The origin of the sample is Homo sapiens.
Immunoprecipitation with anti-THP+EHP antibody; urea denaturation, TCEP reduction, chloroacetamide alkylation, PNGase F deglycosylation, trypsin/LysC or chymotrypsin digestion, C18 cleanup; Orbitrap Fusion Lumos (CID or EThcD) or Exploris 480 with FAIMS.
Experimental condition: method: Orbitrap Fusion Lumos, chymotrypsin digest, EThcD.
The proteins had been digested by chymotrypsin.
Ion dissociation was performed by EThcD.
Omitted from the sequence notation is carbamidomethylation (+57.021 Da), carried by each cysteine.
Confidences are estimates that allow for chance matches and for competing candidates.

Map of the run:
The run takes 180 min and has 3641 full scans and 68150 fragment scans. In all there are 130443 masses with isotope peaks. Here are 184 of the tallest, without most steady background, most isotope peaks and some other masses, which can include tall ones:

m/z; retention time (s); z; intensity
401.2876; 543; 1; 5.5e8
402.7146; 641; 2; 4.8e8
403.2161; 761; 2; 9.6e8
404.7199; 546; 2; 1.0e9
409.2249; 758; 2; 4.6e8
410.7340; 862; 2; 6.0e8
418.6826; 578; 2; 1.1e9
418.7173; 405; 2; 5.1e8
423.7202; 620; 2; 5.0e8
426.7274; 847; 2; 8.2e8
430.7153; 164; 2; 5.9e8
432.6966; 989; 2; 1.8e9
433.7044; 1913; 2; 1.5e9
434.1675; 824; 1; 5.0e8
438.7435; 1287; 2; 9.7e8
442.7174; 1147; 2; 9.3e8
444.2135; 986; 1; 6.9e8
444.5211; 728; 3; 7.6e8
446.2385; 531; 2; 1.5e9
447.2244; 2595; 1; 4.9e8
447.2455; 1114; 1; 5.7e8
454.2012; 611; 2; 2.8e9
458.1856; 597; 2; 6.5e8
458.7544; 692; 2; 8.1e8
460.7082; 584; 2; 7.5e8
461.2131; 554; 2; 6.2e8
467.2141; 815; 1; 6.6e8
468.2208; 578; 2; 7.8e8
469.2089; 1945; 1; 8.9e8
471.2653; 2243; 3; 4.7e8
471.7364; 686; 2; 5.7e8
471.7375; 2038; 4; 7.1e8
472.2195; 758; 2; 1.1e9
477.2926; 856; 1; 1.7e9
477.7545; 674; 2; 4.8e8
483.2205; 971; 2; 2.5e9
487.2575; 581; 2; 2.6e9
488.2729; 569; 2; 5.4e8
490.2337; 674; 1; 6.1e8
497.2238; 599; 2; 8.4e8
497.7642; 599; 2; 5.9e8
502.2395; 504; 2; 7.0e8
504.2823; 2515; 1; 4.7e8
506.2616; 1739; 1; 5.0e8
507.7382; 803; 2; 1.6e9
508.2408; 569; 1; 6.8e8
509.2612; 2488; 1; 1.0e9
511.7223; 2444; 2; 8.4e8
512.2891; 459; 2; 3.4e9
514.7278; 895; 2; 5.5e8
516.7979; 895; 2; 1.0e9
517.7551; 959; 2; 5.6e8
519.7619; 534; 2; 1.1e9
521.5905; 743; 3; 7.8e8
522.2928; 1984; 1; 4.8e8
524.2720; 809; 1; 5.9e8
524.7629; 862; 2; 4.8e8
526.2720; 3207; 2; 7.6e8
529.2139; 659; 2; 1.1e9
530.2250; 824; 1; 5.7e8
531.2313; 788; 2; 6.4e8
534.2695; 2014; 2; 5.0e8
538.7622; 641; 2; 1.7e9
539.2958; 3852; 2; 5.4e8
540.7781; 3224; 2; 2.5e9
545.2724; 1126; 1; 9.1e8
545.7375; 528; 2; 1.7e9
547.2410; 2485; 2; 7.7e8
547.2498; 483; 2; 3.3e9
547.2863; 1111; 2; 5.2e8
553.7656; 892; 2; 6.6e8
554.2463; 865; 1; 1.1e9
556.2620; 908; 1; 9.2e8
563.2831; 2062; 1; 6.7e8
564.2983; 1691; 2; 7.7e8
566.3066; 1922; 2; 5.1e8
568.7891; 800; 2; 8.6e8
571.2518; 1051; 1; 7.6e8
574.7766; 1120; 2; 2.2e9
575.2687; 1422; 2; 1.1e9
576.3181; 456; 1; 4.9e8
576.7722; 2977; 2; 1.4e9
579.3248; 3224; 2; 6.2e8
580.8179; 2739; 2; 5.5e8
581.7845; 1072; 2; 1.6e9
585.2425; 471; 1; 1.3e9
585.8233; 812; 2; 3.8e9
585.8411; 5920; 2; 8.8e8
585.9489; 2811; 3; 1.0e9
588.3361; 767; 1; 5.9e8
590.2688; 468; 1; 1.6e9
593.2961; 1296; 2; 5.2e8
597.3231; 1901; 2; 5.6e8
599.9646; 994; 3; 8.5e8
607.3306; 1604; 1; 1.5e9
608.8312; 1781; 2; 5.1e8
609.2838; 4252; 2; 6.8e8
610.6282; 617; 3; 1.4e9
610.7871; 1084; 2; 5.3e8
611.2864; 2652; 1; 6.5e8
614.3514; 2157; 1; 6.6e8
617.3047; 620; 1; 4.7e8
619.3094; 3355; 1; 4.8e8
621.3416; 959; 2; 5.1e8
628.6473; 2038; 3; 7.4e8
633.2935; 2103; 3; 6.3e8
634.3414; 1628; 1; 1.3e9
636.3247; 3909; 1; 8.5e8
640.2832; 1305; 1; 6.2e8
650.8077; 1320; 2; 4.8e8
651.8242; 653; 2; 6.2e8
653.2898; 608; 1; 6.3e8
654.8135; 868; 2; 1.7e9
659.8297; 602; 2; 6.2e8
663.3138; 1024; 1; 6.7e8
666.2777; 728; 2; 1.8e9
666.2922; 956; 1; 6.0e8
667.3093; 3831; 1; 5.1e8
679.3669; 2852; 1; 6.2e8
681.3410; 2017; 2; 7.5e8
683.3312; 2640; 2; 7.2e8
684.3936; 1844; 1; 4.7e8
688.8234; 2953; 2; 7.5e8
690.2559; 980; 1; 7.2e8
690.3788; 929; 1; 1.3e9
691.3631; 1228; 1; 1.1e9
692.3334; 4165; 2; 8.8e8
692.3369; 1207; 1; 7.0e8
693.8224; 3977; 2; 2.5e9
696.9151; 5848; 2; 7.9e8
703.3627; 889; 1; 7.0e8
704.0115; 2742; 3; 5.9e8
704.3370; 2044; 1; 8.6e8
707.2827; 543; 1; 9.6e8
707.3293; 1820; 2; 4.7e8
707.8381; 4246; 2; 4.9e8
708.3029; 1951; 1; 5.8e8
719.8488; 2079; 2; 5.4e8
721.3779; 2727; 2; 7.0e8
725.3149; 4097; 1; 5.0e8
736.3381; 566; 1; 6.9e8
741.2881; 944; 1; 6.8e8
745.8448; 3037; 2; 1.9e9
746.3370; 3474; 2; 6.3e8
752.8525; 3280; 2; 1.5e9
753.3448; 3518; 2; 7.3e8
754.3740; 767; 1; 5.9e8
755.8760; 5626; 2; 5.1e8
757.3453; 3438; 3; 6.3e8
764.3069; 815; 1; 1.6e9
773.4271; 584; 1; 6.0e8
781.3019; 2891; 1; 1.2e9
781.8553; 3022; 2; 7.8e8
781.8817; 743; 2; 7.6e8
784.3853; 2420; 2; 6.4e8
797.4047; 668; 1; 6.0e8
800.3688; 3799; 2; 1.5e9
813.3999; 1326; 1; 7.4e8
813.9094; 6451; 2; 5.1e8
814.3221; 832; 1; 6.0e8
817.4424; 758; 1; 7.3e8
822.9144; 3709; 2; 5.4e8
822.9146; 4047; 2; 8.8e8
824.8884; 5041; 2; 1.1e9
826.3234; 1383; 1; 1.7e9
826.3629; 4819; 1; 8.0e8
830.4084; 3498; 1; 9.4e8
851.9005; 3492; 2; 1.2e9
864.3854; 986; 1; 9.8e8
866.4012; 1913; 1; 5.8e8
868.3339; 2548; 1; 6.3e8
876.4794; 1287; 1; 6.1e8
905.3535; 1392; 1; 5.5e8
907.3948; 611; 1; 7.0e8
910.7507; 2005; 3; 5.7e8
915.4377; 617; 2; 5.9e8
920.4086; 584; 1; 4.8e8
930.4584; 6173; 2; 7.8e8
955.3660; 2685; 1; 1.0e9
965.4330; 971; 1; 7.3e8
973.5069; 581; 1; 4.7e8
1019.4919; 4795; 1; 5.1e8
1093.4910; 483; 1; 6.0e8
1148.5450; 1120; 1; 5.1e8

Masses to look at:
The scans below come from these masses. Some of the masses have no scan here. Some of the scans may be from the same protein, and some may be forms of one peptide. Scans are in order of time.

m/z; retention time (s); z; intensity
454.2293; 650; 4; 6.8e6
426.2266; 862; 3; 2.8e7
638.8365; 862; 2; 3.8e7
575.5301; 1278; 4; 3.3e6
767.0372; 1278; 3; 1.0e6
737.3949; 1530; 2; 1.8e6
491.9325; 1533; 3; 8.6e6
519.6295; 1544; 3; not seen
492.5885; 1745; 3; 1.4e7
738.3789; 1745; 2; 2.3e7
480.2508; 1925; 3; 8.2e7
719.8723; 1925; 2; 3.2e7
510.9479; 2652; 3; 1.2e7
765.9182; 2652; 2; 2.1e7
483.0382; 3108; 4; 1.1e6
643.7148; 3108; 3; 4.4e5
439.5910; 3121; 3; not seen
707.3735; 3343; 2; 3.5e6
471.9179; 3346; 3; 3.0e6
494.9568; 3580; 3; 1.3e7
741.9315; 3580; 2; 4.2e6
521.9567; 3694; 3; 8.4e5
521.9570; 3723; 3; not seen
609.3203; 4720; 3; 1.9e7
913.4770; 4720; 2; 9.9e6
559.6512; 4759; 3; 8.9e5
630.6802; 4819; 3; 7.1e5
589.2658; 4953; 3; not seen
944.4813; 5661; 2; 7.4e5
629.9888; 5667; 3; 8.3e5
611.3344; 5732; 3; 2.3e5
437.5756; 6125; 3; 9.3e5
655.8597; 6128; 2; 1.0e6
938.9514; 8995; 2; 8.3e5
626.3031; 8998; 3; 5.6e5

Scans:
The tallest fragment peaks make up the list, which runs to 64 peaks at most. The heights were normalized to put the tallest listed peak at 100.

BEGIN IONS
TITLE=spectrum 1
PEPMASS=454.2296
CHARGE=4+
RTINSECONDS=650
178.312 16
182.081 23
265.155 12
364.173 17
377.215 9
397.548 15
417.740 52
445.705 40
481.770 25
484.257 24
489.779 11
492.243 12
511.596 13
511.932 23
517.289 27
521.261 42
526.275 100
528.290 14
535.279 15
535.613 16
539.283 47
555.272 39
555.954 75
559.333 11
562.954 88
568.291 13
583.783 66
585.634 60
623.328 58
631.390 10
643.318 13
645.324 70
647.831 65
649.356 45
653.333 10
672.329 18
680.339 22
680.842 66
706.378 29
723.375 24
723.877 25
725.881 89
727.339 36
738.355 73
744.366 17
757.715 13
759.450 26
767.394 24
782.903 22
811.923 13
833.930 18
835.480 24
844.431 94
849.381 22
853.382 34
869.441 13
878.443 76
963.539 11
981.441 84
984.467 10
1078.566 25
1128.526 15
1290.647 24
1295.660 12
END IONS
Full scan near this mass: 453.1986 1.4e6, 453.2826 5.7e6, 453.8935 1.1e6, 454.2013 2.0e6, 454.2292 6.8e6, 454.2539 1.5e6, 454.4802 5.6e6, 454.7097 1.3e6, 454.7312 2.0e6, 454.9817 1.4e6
Leading candidate: [-17.0265]-QGPSRDPDQKGKRNTF
Probability: 0.99
Fragment annotation: y10+++ (397.548) | z7++ (417.740) | z8++ (481.770) | c13+++ (484.257) | y8++ (489.779) | z13+++ (511.596) | z13+++ isotope (511.932) | z4+ (521.261) | c5+ (526.275) | z9++ (539.283) | c10++ (555.272) | c15+++ (555.954) | z15+++ (562.954) | y15+++ (568.291) | c11++ (583.783) | z11++ (645.324) | c12++ (647.831) | z5+ (649.356) | y11++ (653.333) | z6+ (706.378) | z12++ (723.375) | z12++ isotope (723.877) | c13++ (725.881) | c7+ (738.355) | c14++ (782.903) | z7+H+ (835.480) | c8+ (853.382) | z8+H+ (963.539) | c9+ (981.441) | z9+H+ (1078.566) | z11+H+ (1290.647)

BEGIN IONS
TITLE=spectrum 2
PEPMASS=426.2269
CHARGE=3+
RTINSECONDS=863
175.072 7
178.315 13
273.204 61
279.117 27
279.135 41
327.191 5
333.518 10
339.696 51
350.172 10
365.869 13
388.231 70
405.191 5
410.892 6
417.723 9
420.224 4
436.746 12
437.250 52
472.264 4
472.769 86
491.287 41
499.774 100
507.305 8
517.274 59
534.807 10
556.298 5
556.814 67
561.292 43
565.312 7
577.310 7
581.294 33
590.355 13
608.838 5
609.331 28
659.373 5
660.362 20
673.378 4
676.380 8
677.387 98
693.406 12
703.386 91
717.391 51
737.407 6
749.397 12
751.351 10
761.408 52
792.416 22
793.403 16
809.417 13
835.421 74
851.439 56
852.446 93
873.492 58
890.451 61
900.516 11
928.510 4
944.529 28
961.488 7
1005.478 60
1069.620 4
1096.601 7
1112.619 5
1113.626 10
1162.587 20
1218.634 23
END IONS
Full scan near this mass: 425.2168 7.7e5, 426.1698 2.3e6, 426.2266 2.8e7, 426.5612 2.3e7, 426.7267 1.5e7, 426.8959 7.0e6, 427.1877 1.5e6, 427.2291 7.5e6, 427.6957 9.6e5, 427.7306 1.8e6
Leading candidate: VRDETVRAAPY
Probability: 0.99
Fragment annotation: c2+ (273.204) | y2+ (279.135) | y3+ (350.172) | c3+ (388.231) | z4+ (405.191) | precursor-H2O+++ (420.224) | c7++ (437.250) | c8++ (472.769) | b9++ (499.774) | c4+ (517.274) | c10++ (556.814) | z5+ (561.292) | y5+ (577.310) | z10++ (581.294) | z6+ (660.362) | y6+ (676.380) | c6+ (717.391) | z7+ (761.408) | c7+ (873.492) | z8+ (890.451) | c8+ (944.529) | z9+ (1005.478) | c10+ (1112.619) | z10+H+ (1162.587)

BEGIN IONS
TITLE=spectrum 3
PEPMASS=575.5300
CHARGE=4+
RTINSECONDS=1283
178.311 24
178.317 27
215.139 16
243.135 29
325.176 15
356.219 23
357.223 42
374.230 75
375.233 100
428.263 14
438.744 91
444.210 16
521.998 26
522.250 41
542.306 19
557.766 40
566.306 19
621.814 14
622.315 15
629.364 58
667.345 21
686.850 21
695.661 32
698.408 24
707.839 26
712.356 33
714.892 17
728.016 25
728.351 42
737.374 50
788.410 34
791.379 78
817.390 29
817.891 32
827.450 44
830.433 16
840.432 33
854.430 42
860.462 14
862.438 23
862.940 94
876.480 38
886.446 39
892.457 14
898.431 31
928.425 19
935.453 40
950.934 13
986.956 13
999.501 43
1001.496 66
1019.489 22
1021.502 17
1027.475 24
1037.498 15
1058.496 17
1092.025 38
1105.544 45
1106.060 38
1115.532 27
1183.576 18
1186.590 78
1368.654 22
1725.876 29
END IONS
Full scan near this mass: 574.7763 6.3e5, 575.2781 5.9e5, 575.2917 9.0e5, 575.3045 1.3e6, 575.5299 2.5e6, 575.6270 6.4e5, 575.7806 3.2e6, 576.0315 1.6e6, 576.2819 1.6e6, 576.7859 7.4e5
Leading candidate: TLPATQCPDGKSVTCHVKHY
Probability: 0.99
Fragment annotation: b2+ (215.139) | y18++++ (521.998) | y18++++ isotope (522.250) | z9++ (557.766) | z10++ (621.814) | z10++ isotope (622.315) | c6+ (629.364) | z5+ (667.345) | c13++ (686.850) | y18+++ (695.661) | z12++ (707.839) | c19+++ (712.356) | z19+++ (728.016) | z19+++ isotope (728.351) | c14++ (737.374) | c15++ (817.390) | c15++ isotope (817.891) | c8+ (886.446) | z7+ (928.425) | c17++ (935.453) | z16++ (950.934) | c18++ (999.501) | c10+ (1058.496) | z9+H+ (1115.532) | c11+ (1186.590)

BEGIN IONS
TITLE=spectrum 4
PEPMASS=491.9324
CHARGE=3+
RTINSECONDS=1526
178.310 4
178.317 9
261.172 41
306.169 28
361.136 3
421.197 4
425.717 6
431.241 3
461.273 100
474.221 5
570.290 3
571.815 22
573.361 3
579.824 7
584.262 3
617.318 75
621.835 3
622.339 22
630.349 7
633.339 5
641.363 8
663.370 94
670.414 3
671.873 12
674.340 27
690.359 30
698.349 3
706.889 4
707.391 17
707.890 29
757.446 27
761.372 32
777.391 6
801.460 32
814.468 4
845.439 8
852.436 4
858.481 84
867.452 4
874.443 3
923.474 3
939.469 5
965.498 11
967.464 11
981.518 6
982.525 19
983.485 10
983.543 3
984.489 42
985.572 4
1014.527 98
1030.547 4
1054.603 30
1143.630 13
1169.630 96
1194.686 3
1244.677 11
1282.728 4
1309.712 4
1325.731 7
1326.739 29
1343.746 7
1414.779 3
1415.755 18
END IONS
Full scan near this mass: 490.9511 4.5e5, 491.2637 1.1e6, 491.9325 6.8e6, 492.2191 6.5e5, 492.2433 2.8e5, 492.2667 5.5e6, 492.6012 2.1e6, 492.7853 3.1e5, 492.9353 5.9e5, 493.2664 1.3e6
Leading candidate: EVSKRPSGVPDRF
Probability: 0.99
Fragment annotation: z2+ (306.169) | z3+ (421.197) | c4+ (461.273) | z10++ (571.815) | y10++ (579.824) | z5+ (617.318) | y5+ (633.339) | c12++ (663.370) | z6+ (674.340) | y6+ (690.359) | z7+ (761.372) | y7+ (777.391) | c7+ (801.460) | c8+ (858.481) | y8+ (874.443) | z9+ (1014.527) | y9+ (1030.547) | c10+ (1054.603) | z10+H+ (1143.630) | c11+ (1169.630) | c12+ (1325.731) | y12-H2O+ (1326.739)

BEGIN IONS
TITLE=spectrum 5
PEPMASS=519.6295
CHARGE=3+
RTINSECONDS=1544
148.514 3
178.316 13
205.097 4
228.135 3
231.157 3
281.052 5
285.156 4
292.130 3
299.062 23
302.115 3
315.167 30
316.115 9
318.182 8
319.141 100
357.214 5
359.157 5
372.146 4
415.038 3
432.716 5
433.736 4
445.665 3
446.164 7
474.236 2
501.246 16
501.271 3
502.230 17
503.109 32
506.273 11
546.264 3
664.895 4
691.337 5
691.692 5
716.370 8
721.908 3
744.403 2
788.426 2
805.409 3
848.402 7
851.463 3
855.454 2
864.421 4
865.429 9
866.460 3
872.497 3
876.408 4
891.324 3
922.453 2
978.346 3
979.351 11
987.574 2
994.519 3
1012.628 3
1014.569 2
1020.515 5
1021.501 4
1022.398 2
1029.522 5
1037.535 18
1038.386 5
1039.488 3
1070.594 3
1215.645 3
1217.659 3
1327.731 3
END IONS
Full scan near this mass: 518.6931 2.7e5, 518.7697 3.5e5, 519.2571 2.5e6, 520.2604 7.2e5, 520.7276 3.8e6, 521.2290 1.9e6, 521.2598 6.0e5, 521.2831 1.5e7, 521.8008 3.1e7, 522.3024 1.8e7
Leading candidate: RGDAEAVKGIGSGKVL
Probability: 0.75
Fragment annotation: c2+ (231.157) | b6-NH3++ (292.130) | y8-NH3++ (357.214) | c5+ (546.264) | c7+ (716.370) | c15++ (721.908) | z11+ (1012.628) | c10+ (1014.569) | b11-NH3+ (1037.535) | c13+ (1215.645) | z14+ (1327.731)

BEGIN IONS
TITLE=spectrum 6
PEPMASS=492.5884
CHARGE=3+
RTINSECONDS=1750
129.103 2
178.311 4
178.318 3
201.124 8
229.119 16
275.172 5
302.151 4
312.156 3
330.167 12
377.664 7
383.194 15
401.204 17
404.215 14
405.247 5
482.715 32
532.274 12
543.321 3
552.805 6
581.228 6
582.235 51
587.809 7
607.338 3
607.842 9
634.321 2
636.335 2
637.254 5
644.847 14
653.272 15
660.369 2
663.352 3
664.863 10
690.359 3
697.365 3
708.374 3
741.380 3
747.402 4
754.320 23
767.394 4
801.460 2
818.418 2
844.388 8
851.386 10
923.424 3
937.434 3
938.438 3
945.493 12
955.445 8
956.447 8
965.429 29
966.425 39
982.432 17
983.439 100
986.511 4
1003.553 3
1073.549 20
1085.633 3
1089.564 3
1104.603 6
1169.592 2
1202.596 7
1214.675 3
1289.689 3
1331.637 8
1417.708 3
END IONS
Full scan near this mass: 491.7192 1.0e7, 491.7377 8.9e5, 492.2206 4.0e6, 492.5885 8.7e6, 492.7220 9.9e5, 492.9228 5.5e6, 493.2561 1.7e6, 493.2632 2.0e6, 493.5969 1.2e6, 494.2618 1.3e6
Leading candidate: KEEQRITTTSPW
Probability: 0.99
Fragment annotation: c2+ (275.172) | y2+ (302.151) | c3+ (404.215) | c4+ (532.274) | c9++ (552.805) | b10++ (587.809) | b11++ (636.335) | c11++ (644.847) | c6+ (801.460) | z8+ (945.493) | c8+ (1003.553) | z9+ (1073.549) | y9+ (1089.564) | c9+ (1104.603) | z10+ (1202.596) | z11+ (1331.637)

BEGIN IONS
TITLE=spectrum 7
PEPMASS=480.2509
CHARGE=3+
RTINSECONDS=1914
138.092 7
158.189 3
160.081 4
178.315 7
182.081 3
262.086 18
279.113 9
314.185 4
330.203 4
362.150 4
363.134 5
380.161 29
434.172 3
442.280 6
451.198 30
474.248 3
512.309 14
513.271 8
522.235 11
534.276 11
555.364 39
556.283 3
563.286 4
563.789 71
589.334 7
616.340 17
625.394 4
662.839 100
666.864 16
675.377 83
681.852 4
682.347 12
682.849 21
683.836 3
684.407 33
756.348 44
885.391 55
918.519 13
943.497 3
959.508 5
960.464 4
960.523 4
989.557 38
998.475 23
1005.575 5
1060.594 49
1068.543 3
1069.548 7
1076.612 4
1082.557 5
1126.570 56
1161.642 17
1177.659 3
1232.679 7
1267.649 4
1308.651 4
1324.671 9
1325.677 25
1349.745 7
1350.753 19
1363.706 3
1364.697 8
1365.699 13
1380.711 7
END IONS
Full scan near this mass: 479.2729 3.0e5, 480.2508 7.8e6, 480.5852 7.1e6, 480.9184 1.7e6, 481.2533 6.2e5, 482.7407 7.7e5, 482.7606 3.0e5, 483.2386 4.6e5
Leading candidate: TCTAAHPELKTPL
Probability: 0.99
Fragment annotation: b2+ (262.086) | c2+ (279.113) | z3+ (314.185) | y3+ (330.203) | b3+ (363.134) | c3+ (380.161) | b4+ (434.172) | z4+ (442.280) | c4+ (451.198) | precursor-H2O+++ (474.248) | c5+ (522.235) | z5+ (555.364) | c10++ (563.789) | y11++ (589.334) | c12++ (662.839) | z6+ (684.407) | c7+ (756.348) | c8+ (885.391) | z8+ (918.519) | z9+ (989.557) | c9+ (998.475) | y9+ (1005.575) | z10+ (1060.594) | y10+ (1076.612) | c10+ (1126.570) | z11+ (1161.642) | y11+ (1177.659) | c12+ (1324.671)

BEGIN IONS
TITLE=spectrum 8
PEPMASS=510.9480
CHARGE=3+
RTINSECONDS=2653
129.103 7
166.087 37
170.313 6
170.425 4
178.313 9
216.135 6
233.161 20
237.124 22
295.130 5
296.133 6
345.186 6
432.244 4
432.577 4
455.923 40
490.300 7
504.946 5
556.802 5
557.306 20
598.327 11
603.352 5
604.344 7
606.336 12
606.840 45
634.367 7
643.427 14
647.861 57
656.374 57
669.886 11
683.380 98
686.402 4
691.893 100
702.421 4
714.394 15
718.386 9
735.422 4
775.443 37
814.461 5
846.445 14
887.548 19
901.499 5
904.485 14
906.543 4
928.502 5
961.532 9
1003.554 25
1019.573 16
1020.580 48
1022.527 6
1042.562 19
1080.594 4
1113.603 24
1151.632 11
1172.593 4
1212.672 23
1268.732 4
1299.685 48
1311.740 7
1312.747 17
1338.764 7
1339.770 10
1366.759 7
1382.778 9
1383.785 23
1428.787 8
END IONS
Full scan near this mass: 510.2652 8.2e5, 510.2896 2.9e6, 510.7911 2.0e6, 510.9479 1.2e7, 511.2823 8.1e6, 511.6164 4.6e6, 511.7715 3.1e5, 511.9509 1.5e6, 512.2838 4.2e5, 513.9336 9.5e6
Leading candidate: SKKENNQVPAVVAF
Probability: 0.99
Fragment annotation: y1+ (166.087) | b2+ (216.135) | c2+ (233.161) | y2+ (237.124) | c4+ (490.300) | precursor-H2O+++ (504.946) | c10++ (557.306) | b11++ (598.327) | y6+ (603.352) | c5+ (604.344) | c11++ (606.840) | b12++ (647.861) | c12++ (656.374) | b13++ (683.380) | z7+ (686.402) | c13++ (691.893) | y7+ (702.421) | z13++ (714.394) | c6+ (718.386) | z8+ (814.461) | c7+ (846.445) | c9+ (1042.562) | c10+ (1113.603) | z11+H+ (1172.593) | c11+ (1212.672) | z12+ (1299.685) | c12+ (1311.740) | c13+ (1382.778) | z13+H+ (1428.787)

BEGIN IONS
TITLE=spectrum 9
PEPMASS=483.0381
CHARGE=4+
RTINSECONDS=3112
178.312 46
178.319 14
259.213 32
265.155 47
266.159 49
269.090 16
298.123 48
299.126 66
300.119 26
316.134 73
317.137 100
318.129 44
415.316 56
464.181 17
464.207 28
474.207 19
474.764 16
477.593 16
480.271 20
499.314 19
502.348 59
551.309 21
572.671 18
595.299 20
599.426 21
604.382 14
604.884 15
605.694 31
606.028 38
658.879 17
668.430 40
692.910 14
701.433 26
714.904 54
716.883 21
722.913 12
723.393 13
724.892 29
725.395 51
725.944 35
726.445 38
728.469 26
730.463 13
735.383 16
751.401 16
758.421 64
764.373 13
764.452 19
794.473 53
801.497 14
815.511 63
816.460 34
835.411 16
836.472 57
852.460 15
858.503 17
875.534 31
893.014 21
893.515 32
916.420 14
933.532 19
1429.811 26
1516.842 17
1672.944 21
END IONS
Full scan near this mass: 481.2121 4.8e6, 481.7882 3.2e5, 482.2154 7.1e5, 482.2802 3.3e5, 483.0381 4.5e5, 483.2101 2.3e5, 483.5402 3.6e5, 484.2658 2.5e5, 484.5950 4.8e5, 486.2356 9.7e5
Leading candidate: KLRSDIAVPIPKDHQVL
Probability: 0.99
Fragment annotation: c2+ (259.213) | c3+ (415.316) | z4+ (480.271) | c9++ (499.314) | c4+ (502.348) | c15+++ (572.671) | z5+ (595.299) | c11++ (604.382) | c11++ isotope (604.884) | c16+++ (605.694) | c16+++ isotope (606.028) | c12++ (668.430) | z13++ (714.904) | y13++ (722.913) | z6+ (723.393) | c13++ (725.944) | c13++ isotope (726.445) | c6+ (730.463) | z14++ (758.421) | c14++ (794.473) | c7+ (801.497) | y7+ (836.472) | c15++ (858.503) | z16++ (893.014) | z16++ isotope (893.515) | z8+ (933.532) | z13+H+ (1429.811) | z14+H+ (1516.842) | z15+H+ (1672.944)

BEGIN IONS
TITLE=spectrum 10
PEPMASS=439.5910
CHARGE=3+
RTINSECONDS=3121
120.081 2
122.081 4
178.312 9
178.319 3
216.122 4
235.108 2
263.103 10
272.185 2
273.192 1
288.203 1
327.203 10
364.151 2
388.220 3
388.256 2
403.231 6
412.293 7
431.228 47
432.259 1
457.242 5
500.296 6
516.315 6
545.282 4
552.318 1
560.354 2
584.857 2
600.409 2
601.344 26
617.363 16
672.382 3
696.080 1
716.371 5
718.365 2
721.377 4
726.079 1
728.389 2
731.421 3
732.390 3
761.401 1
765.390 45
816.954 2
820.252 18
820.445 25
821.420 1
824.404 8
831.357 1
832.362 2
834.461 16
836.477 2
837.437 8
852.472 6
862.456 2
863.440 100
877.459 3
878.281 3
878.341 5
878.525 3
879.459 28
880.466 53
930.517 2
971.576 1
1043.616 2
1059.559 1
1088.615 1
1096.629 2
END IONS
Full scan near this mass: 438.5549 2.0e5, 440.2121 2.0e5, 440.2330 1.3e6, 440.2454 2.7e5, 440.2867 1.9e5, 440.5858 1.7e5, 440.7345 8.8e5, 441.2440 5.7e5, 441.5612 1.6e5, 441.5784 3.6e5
Leading candidate: LKELVEPVSRF
Probability: 0.80
Fragment annotation: imm. F (120.081) | c3+ (388.256) | c10++ (584.857) | c5+ (600.409) | y6-H2O+ (716.371) | z6+ (718.365) | z8+ (930.517) | z9+ (1059.559)

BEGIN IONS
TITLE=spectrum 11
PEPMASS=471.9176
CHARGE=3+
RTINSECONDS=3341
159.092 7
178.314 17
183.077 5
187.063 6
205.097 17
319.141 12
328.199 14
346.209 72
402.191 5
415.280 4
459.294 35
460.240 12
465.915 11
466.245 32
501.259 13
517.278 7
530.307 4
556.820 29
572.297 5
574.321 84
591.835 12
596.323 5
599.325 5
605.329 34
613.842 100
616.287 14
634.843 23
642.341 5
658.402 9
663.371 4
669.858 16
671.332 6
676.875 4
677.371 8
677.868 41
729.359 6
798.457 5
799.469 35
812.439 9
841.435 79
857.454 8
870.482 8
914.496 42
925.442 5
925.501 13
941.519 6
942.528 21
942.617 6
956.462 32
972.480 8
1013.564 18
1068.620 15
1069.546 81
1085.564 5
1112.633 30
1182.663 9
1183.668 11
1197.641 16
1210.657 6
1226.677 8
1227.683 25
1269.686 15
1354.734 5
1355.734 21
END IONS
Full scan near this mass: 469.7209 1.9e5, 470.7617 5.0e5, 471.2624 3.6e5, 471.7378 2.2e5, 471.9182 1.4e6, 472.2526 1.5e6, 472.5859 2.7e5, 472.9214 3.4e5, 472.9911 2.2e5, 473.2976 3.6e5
Leading candidate: EAKLDKPDVVNW
Probability: 0.99
Fragment annotation: imm. W (159.092) | b2-H2O+ (183.077) | y1+ (205.097) | y2+ (319.141) | c3+ (346.209) | z3+ (402.191) | c4+ (459.294) | precursor-H2O+++ (465.915) | precursor-NH3+++ (466.245) | z4+ (501.259) | y4+ (517.278) | c10++ (556.820) | c5+ (574.321) | b11-H2O++ (596.323) | z10++ (599.325) | b11++ (605.329) | c11++ (613.842) | z5+ (616.287) | z11++ (634.843) | y6+ (729.359) | c7-H+ (798.457) | c7+ (799.469) | z7+ (841.435) | y7+ (857.454) | c8+ (914.496) | z8+ (956.462) | y8+ (972.480) | c9+ (1013.564) | z9+ (1069.546) | y9+ (1085.564) | c10+ (1112.633) | z10+ (1197.641) | c11+ (1226.677) | z11+H+ (1269.686)

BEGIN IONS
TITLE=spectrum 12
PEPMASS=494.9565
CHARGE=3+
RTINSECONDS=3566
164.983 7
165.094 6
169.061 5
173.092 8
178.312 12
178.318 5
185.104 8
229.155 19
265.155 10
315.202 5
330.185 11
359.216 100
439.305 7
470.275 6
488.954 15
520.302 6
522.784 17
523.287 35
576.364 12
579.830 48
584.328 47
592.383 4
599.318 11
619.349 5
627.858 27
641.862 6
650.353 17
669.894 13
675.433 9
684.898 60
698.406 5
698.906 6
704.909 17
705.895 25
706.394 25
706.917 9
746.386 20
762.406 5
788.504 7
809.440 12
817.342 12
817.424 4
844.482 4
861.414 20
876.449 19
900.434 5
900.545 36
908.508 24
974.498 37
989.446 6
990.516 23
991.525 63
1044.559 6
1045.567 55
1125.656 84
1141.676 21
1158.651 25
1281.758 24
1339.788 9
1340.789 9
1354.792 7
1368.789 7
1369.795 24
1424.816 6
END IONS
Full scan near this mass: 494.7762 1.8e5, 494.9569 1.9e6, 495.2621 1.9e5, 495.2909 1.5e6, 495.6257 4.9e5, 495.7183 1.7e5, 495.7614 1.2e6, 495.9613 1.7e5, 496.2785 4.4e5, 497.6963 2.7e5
Leading candidate: QGRQPQPVHLLPL
Probability: 0.99
Fragment annotation: b2-NH3+ (169.061) | y2+ (229.155) | c3+ (359.216) | z4+ (439.305) | precursor-H2O+++ (488.954) | c9++ (523.287) | z5+ (576.364) | c10++ (579.830) | c5+ (584.328) | y5+ (592.383) | b11-NH3++ (619.349) | b11++ (627.858) | z12++ (669.894) | z6+ (675.433) | c12++ (684.898) | y7+ (788.504) | c7+ (809.440) | z8+ (900.545) | c8+ (908.508) | c9-H+ (1044.559) | c9+ (1045.567) | z10+ (1125.656) | y10+ (1141.676) | c10+ (1158.651) | z11+ (1281.758) | z12+H+ (1339.788) | z12+H+ isotope (1340.789) | y12+ (1354.792) | c12+ (1368.789)

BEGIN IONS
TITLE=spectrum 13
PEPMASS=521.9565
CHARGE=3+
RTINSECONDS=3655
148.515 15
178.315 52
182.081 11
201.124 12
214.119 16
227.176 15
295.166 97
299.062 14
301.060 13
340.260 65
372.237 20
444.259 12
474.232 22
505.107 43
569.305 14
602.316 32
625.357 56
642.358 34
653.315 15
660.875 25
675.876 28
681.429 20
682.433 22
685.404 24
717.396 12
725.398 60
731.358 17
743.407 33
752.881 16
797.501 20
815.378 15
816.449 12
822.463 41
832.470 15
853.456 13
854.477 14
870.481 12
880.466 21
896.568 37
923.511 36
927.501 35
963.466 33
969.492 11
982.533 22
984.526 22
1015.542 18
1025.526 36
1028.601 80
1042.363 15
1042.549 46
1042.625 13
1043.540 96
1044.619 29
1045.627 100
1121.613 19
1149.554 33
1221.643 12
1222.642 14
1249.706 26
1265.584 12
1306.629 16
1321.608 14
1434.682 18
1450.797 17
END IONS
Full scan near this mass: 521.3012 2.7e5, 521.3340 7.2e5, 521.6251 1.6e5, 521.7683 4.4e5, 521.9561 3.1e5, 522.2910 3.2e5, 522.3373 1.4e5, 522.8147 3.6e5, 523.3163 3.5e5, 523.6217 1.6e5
Leading candidate: NVLFPPHTTPKAEL
Probability: 0.99
Fragment annotation: b2+ (214.119) | z4+ (444.259) | c11++ (625.357) | z6+ (642.358) | c12++ (660.875) | y12++ (675.876) | c6+ (685.404) | z13++ (717.396) | z7+ (743.407) | c7+ (822.463) | z8+ (880.466) | c8+ (923.511) | c10+ (1121.613) | z11+ (1221.643) | z11+H+ (1222.642) | c11+ (1249.706)

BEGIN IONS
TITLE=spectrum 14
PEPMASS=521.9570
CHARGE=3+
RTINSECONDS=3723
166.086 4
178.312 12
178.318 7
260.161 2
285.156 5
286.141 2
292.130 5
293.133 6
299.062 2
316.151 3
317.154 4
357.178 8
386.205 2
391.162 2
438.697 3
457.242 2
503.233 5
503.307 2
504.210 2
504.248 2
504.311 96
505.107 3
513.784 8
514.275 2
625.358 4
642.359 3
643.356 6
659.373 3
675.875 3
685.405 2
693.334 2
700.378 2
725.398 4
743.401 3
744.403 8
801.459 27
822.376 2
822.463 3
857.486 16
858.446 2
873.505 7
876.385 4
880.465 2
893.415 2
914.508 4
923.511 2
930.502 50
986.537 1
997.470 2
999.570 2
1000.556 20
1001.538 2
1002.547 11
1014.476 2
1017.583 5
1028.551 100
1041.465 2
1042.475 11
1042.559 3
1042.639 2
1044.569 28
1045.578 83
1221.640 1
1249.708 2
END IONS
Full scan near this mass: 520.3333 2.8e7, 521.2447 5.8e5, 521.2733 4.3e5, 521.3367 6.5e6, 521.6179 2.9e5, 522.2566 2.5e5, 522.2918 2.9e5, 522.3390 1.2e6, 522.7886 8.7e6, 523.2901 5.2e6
Same precursor as scan 13. Shared peaks include scan 13's c8+, c11+, c11++, y12++, z6+, z7+, z8+ and z11+.
Leading candidate: NVLFPPHTTPKAEL
Probability: 0.90
Fragment annotation: b4-NH3+ (457.242) | c11++ (625.358) | z6+ (642.359) | b12-H2O++ (643.356) | y12++ (675.875) | c6+ (685.405) | z7+ (743.401) | c7+ (822.463) | z8+ (880.465) | c8+ (923.511) | z11+ (1221.640) | c11+ (1249.708)
Probably mixed in: NGLTELREL [z=2] - b3+ (285.156) | b4+ (386.205) | y5+ (659.373) | y7+ (873.505)

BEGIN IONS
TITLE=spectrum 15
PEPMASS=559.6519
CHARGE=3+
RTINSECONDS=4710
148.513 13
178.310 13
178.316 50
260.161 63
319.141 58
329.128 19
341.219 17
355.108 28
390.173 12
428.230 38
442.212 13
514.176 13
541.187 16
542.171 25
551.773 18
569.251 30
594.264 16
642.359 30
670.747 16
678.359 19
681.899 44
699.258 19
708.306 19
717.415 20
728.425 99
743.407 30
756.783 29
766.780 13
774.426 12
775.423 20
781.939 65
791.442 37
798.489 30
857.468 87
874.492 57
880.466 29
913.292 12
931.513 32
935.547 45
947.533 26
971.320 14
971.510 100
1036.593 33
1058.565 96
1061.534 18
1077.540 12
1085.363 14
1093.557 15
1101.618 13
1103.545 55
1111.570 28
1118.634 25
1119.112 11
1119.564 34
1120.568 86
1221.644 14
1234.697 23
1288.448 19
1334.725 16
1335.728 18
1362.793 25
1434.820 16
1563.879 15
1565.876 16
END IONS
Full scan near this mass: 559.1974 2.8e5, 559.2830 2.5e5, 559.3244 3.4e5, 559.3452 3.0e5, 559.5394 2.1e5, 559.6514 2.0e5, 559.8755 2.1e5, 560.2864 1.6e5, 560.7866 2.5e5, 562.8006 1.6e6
Against scan 14, the neutral mass is about 113.08 Da heavier. The peaks in common include scan 14's z6+, z7+, z8+ and z11+. Moved by the same mass, divided by the ion's charge: that scan's c6+ to 798.489 (c7+ here), c7+ to 935.547 (c8+ here), c8+ to 1036.593 (c9+ here), c11+ to 1362.793 (c12+ here), c11++ to 681.899 (c12++ here).
Leading candidate: LNVLFPPHTTPKAEL
Probability: 0.99
Fragment annotation: z6+ (642.359) | c12++ (681.899) | c13++ (717.415) | z7+ (743.407) | z14++ (774.426) | c14++ (781.939) | c7+ (798.489) | z8+ (880.466) | c8+ (935.547) | c9+ (1036.593) | z11+ (1221.644) | c11+ (1234.697) | z12+ (1334.725) | z12+H+ (1335.728) | c12+ (1362.793)

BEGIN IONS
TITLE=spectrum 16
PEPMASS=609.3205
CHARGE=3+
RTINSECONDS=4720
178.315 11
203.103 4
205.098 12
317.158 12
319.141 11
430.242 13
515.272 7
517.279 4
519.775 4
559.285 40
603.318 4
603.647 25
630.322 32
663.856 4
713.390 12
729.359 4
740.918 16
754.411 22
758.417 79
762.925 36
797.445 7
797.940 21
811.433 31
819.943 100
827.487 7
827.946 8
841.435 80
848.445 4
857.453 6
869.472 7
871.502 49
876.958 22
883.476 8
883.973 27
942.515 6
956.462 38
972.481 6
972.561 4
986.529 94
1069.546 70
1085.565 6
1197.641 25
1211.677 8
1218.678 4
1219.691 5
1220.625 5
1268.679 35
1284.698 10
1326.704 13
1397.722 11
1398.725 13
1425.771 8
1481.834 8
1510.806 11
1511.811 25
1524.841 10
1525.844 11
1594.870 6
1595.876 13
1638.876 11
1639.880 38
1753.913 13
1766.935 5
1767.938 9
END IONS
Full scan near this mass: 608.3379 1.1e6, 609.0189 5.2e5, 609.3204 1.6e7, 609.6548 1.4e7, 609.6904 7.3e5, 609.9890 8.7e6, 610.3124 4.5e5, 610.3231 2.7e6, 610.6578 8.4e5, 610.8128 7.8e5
Compared with scan 11, this peptide measures about 412.21 Da heavier. Recurring here: that scan's y6+, y7+, y8+, y9+, z7+, z8+, z9+ and z10+. Shifted by that mass, divided by the ion's charge: scan 11's b11++ to 811.433 (b15++ here), c3+ to 758.417 (c7+ here), c4+ to 871.502 (c8+ here), c5+ to 986.529 (c9+ here), c7+ to 1211.677 (c11+ here).
Leading candidate: GNQLEAKLDKPDVVNW
Probability: 0.99
Fragment annotation: y1+ (205.098) | c3+ (317.158) | y2+ (319.141) | c4+ (430.242) | y4+ (517.279) | c5+ (559.285) | precursor-H2O+++ (603.318) | precursor-NH3+++ (603.647) | c6+ (630.322) | c12++ (663.856) | c13++ (713.390) | y6+ (729.359) | b14++ (754.411) | c7+ (758.417) | c14++ (762.925) | b15++ (811.433) | c15++ (819.943) | y14++ (827.946) | z7+ (841.435) | y7+ (857.453) | c8+ (871.502) | z15++ (876.958) | z8+ (956.462) | y8+ (972.481) | c9+ (986.529) | z9+ (1069.546) | y9+ (1085.565) | z10+ (1197.641) | c11+ (1211.677) | z11+ (1268.679) | y11+ (1284.698) | c12+ (1326.704) | z12+ (1397.722) | z12+H+ (1398.725) | c13+ (1425.771) | z13+ (1510.806) | z13+H+ (1511.811) | c14+ (1524.841) | c14+ isotope (1525.844) | c15+ (1638.876) | z14+H+ (1639.880) | z15+H+ (1753.913)

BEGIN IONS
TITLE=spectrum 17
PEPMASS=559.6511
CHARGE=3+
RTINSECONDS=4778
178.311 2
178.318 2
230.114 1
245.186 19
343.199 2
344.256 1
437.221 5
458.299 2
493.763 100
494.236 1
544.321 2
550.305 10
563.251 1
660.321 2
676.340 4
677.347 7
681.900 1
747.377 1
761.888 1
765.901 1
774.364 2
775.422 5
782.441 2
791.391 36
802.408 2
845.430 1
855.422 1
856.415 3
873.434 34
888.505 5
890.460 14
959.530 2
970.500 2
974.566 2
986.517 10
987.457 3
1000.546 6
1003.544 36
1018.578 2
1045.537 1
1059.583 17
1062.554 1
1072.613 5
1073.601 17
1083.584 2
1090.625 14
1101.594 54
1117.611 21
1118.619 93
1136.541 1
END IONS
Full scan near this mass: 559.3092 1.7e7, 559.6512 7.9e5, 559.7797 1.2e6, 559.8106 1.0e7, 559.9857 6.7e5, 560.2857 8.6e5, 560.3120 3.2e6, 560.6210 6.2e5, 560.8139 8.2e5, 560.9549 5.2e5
Leading candidate: LNVLFPPHTTPKAEL
Probability: 0.60
Fragment annotation: c12++ (681.900) | y14++ (782.441)

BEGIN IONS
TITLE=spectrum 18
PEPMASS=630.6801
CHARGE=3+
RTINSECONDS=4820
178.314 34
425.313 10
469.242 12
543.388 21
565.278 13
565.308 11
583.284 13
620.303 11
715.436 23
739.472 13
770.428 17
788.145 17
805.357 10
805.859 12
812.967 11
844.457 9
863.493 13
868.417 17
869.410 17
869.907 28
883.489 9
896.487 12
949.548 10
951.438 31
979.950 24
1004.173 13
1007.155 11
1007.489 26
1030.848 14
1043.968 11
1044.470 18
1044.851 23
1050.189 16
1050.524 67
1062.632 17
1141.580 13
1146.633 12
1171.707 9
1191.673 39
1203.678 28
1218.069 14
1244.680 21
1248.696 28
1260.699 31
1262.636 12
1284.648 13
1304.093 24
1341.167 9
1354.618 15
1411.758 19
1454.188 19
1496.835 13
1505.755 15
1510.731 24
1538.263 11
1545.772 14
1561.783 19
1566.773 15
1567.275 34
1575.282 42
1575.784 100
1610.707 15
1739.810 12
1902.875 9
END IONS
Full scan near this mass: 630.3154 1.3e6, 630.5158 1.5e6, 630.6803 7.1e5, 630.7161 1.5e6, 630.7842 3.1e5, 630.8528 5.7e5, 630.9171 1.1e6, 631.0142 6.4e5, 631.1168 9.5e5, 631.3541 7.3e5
Leading candidate: VSNAPGVQIRVPGFGKTY
Probability: 0.90
Fragment annotation: b5+ (469.242) | c16++ (812.967) | z16++ (844.457) | c17++ (863.493) | c15+ (1496.835)

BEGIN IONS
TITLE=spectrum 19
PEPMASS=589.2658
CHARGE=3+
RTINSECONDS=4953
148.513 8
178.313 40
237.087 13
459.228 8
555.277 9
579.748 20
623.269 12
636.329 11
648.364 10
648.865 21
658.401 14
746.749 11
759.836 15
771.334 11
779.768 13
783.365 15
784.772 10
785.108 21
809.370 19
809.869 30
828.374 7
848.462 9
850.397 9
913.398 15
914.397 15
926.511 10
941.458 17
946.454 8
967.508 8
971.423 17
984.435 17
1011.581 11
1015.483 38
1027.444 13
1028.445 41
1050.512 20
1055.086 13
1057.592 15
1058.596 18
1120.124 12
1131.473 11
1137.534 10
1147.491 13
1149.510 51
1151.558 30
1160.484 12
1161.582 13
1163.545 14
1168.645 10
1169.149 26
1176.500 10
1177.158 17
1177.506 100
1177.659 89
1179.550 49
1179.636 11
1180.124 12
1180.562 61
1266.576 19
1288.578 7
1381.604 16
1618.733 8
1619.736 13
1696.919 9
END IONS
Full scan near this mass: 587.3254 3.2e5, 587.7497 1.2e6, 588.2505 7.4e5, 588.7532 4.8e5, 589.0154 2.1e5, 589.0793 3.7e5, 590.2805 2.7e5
Leading candidate: MFPSRM[+15.9949]AWPEDHVF
Probability: 0.99
Fragment annotation: c5+ (636.329) | c12++ (759.836) | c6+ (783.365) | c13++ (809.370) | z13++ (809.869) | z7+ (913.398) | z7+ isotope (914.397) | z8+ (984.435) | z9+ (1131.473) | c9+ (1137.534) | y9+ (1147.491) | c10+ (1266.576) | z10+H+ (1288.578) | c11+ (1381.604) | z13+ (1618.733) | z13+H+ (1619.736)

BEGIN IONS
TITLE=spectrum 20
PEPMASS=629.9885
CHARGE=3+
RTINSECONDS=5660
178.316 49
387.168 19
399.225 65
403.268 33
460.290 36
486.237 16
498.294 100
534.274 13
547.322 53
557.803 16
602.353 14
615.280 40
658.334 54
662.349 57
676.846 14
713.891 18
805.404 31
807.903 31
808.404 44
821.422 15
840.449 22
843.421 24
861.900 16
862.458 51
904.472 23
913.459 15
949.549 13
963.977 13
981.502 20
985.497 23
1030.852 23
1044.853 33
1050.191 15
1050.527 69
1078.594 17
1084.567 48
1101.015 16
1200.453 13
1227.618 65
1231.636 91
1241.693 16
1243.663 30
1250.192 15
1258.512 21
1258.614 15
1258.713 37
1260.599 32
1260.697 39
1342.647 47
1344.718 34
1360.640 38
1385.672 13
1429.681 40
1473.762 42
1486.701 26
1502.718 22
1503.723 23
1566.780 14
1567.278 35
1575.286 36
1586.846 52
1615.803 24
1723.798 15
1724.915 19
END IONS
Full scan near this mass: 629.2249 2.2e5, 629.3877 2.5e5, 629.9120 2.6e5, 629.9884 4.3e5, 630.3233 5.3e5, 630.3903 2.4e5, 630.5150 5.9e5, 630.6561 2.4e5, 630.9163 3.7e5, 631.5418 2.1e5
Leading candidate: SVAKGSDEPPVFLEIHY
Probability: 0.99
Fragment annotation: c4+ (403.268) | c5+ (460.290) | b11++ (534.274) | c6+ (547.322) | y9++ (557.803) | z5+ (658.334) | c7+ (662.349) | z6+ (805.404) | z14++ (807.903) | z14++ isotope (808.404) | y6+ (821.422) | z15++ (843.421) | c16++ (862.458) | z7+ (904.472) | c10+ (985.497) | c11+ (1084.567) | z10+ (1227.618) | c12+ (1231.636) | z11+ (1342.647) | c13+ (1344.718) | z12+ (1429.681) | c14+ (1473.762) | z13+ (1486.701) | y13+ (1502.718) | y13+ isotope (1503.723) | c15+ (1586.846) | z14+H+ (1615.803)

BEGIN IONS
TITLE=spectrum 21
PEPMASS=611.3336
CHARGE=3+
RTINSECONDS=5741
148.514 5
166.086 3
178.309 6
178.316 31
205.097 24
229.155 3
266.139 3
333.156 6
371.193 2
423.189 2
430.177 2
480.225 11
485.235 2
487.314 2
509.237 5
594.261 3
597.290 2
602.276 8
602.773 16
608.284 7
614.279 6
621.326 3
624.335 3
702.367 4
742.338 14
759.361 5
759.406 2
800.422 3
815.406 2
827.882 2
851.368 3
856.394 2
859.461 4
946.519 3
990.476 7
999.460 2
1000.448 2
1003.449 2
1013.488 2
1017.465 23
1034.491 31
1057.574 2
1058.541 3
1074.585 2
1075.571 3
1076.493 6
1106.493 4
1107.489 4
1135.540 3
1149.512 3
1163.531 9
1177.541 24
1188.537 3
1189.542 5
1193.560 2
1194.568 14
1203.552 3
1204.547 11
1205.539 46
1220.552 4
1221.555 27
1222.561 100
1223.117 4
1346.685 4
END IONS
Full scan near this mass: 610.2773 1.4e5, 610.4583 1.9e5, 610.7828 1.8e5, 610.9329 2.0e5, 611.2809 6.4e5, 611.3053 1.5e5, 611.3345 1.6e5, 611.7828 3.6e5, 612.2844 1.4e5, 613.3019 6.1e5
Leading candidate: no reliable match

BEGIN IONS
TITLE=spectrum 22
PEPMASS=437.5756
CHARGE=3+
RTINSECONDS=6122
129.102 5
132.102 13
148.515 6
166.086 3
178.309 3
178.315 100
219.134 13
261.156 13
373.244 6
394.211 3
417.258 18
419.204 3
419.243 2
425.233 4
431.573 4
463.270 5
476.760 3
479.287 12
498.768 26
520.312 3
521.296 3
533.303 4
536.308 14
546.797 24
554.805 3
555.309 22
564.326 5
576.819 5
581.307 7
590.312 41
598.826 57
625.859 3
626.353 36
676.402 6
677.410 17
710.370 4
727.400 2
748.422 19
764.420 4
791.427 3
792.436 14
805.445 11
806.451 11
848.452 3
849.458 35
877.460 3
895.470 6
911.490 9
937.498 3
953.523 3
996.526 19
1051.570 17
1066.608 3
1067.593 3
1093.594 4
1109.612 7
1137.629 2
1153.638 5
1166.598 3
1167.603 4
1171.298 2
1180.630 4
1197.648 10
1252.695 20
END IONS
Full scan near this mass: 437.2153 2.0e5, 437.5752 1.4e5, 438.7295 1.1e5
Leading candidate: KDRFIDGFISL
Probability: 0.99
Fragment annotation: y1+ (132.102) | y2+ (219.134) | c2+ (261.156) | c3+ (417.258) | DRF internal (419.204) | c7++ (425.233) | precursor-H2O+++ (431.573) | z4+ (463.270) | y4+ (479.287) | c8++ (498.768) | z5+H+ (521.296) | y5+ (536.308) | b9++ (546.797) | c9++ (555.309) | c4+ (564.326) | b10-H2O++ (581.307) | b10++ (590.312) | c10++ (598.826) | c5-H+ (676.402) | c5+ (677.410) | y7+ (764.420) | c6-H+ (791.427) | c6+ (792.436) | c7-H+ (848.452) | c7+ (849.458) | z8+ (895.470) | y8+ (911.490) | c8+ (996.526) | z9+ (1051.570) | y9+ (1067.593) | c9+ (1109.612) | z10+ (1166.598) | z10+H+ (1167.603)

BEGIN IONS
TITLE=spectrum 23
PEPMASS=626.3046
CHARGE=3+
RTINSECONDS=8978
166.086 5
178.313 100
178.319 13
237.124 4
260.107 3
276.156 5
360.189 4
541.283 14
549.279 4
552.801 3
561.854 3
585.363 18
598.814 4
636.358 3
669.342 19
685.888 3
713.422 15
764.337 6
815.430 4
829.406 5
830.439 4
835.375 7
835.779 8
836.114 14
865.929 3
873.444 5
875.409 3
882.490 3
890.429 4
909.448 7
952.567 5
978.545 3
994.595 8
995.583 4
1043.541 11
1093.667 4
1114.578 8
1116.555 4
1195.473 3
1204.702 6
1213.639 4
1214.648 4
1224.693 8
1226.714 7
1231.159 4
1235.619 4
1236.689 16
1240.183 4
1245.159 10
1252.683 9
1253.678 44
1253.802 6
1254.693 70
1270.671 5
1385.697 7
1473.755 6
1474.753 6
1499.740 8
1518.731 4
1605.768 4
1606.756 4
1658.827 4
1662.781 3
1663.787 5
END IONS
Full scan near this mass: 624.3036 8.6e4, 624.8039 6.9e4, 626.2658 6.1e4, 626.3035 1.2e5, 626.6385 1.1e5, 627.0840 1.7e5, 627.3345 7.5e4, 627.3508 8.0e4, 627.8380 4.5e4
Leading candidate: TPGSDVAGVIEAVGDNASAF
Probability: 0.90
Fragment annotation: y1+ (166.086) | y2+ (237.124) | c4+ (360.189) | z8+ (764.337) | z9+ (835.375) | c11+ (1043.541) | c12+ (1114.578) | c13+ (1213.639) | c13+ isotope (1214.648) | c14+ (1270.671) | c15+ (1385.697) | c16+ (1499.740) | z16+ (1518.731) | z17+ (1605.768) | z17+H+ (1606.756) | z18+ (1662.781) | z18+H+ (1663.787)

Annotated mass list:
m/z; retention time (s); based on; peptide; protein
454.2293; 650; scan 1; [-17.0265]-QGPSRDPDQKGKRNTF; NID1
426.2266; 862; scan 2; VRDETVRAAPY; LCAT
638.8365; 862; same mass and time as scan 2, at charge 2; VRDETVRAAPY; LCAT
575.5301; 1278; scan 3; TLPATQCPDGKSVTCHVKHY; Immunoglobulin alpha-2 heavy chain (P0DOX2) (or a close relative)
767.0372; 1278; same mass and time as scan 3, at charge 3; TLPATQCPDGKSVTCHVKHY; Immunoglobulin alpha-2 heavy chain (P0DOX2) (or a close relative)
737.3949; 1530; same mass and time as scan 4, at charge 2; EVSKRPSGVPDRF; IGLV2-8
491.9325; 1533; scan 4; EVSKRPSGVPDRF; IGLV2-8
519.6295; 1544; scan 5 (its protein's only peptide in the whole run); RGDAEAVKGIGSGKVL (uncertain); LGMN, if the peptide is right (rests on one peptide)
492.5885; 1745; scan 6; KEEQRITTTSPW; LCAT
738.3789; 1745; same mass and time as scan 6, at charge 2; KEEQRITTTSPW; LCAT
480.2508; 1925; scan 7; TCTAAHPELKTPL; Immunoglobulin alpha-2 heavy chain (P0DOX2) (or a close relative)
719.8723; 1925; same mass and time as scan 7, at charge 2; TCTAAHPELKTPL; Immunoglobulin alpha-2 heavy chain (P0DOX2) (or a close relative)
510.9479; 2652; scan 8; SKKENNQVPAVVAF; NID1
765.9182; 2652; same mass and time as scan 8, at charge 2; SKKENNQVPAVVAF; NID1
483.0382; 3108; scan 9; KLRSDIAVPIPKDHQVL; CRYZ
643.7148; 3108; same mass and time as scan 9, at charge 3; KLRSDIAVPIPKDHQVL; CRYZ
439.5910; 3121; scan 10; LKELVEPVSRF (uncertain); ACADVL, if the peptide is right
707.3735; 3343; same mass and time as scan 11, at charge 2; EAKLDKPDVVNW; LCAT
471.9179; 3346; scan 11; EAKLDKPDVVNW; LCAT
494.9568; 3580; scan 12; QGRQPQPVHLLPL; LCAT
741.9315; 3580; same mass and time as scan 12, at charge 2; QGRQPQPVHLLPL; LCAT
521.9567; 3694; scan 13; NVLFPPHTTPKAEL; LCAT
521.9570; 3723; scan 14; NVLFPPHTTPKAEL; LCAT
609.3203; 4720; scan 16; GNQLEAKLDKPDVVNW; LCAT
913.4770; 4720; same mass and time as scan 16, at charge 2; GNQLEAKLDKPDVVNW; LCAT
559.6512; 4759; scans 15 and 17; LNVLFPPHTTPKAEL; LCAT
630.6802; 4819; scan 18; VSNAPGVQIRVPGFGKTY; LCAT
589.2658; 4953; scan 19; MFPSRM[+15.9949]AWPEDHVF; LCAT
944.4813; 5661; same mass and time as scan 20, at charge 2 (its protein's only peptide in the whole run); SVAKGSDEPPVFLEIHY; LAP3 (rests on one peptide)
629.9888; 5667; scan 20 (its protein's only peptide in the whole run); SVAKGSDEPPVFLEIHY; LAP3 (rests on one peptide)
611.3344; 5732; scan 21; unknown; -
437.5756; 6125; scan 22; KDRFIDGFISL; LCAT
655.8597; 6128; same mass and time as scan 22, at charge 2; KDRFIDGFISL; LCAT
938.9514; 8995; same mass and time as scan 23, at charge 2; TPGSDVAGVIEAVGDNASAF; CRYZ
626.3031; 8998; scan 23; TPGSDVAGVIEAVGDNASAF; CRYZ

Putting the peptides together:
- Scans 1 and 8: 2 peptides of Nidogen-1 (NID1, P14543). These scans cover residues 164-179 and 208-221 of its 1247 residues.
- Scans 2, 6, 11, 12, 13, 14, 15, 16, 18, 19 and 22: 10 peptides of Phosphatidylcholine-sterol acyltransferase (LCAT, P04180). These scans cover residues 28-42, 57-72, 114-131, 158-168, 223-233, 264-289 and 384-396 of its 440 residues. Scan 17 may belong here too.
- Scans 3 and 7: 2 peptides of Immunoglobulin alpha-2 heavy chain (P0DOX2). These scans cover residues 186-205 and 305-317 of its 455 residues. Each could also come from a close relative.
- Scans 9 and 23: 2 peptides of Quinone oxidoreductase (CRYZ, Q08257). These scans cover residues 23-39 and 68-87 of its 329 residues.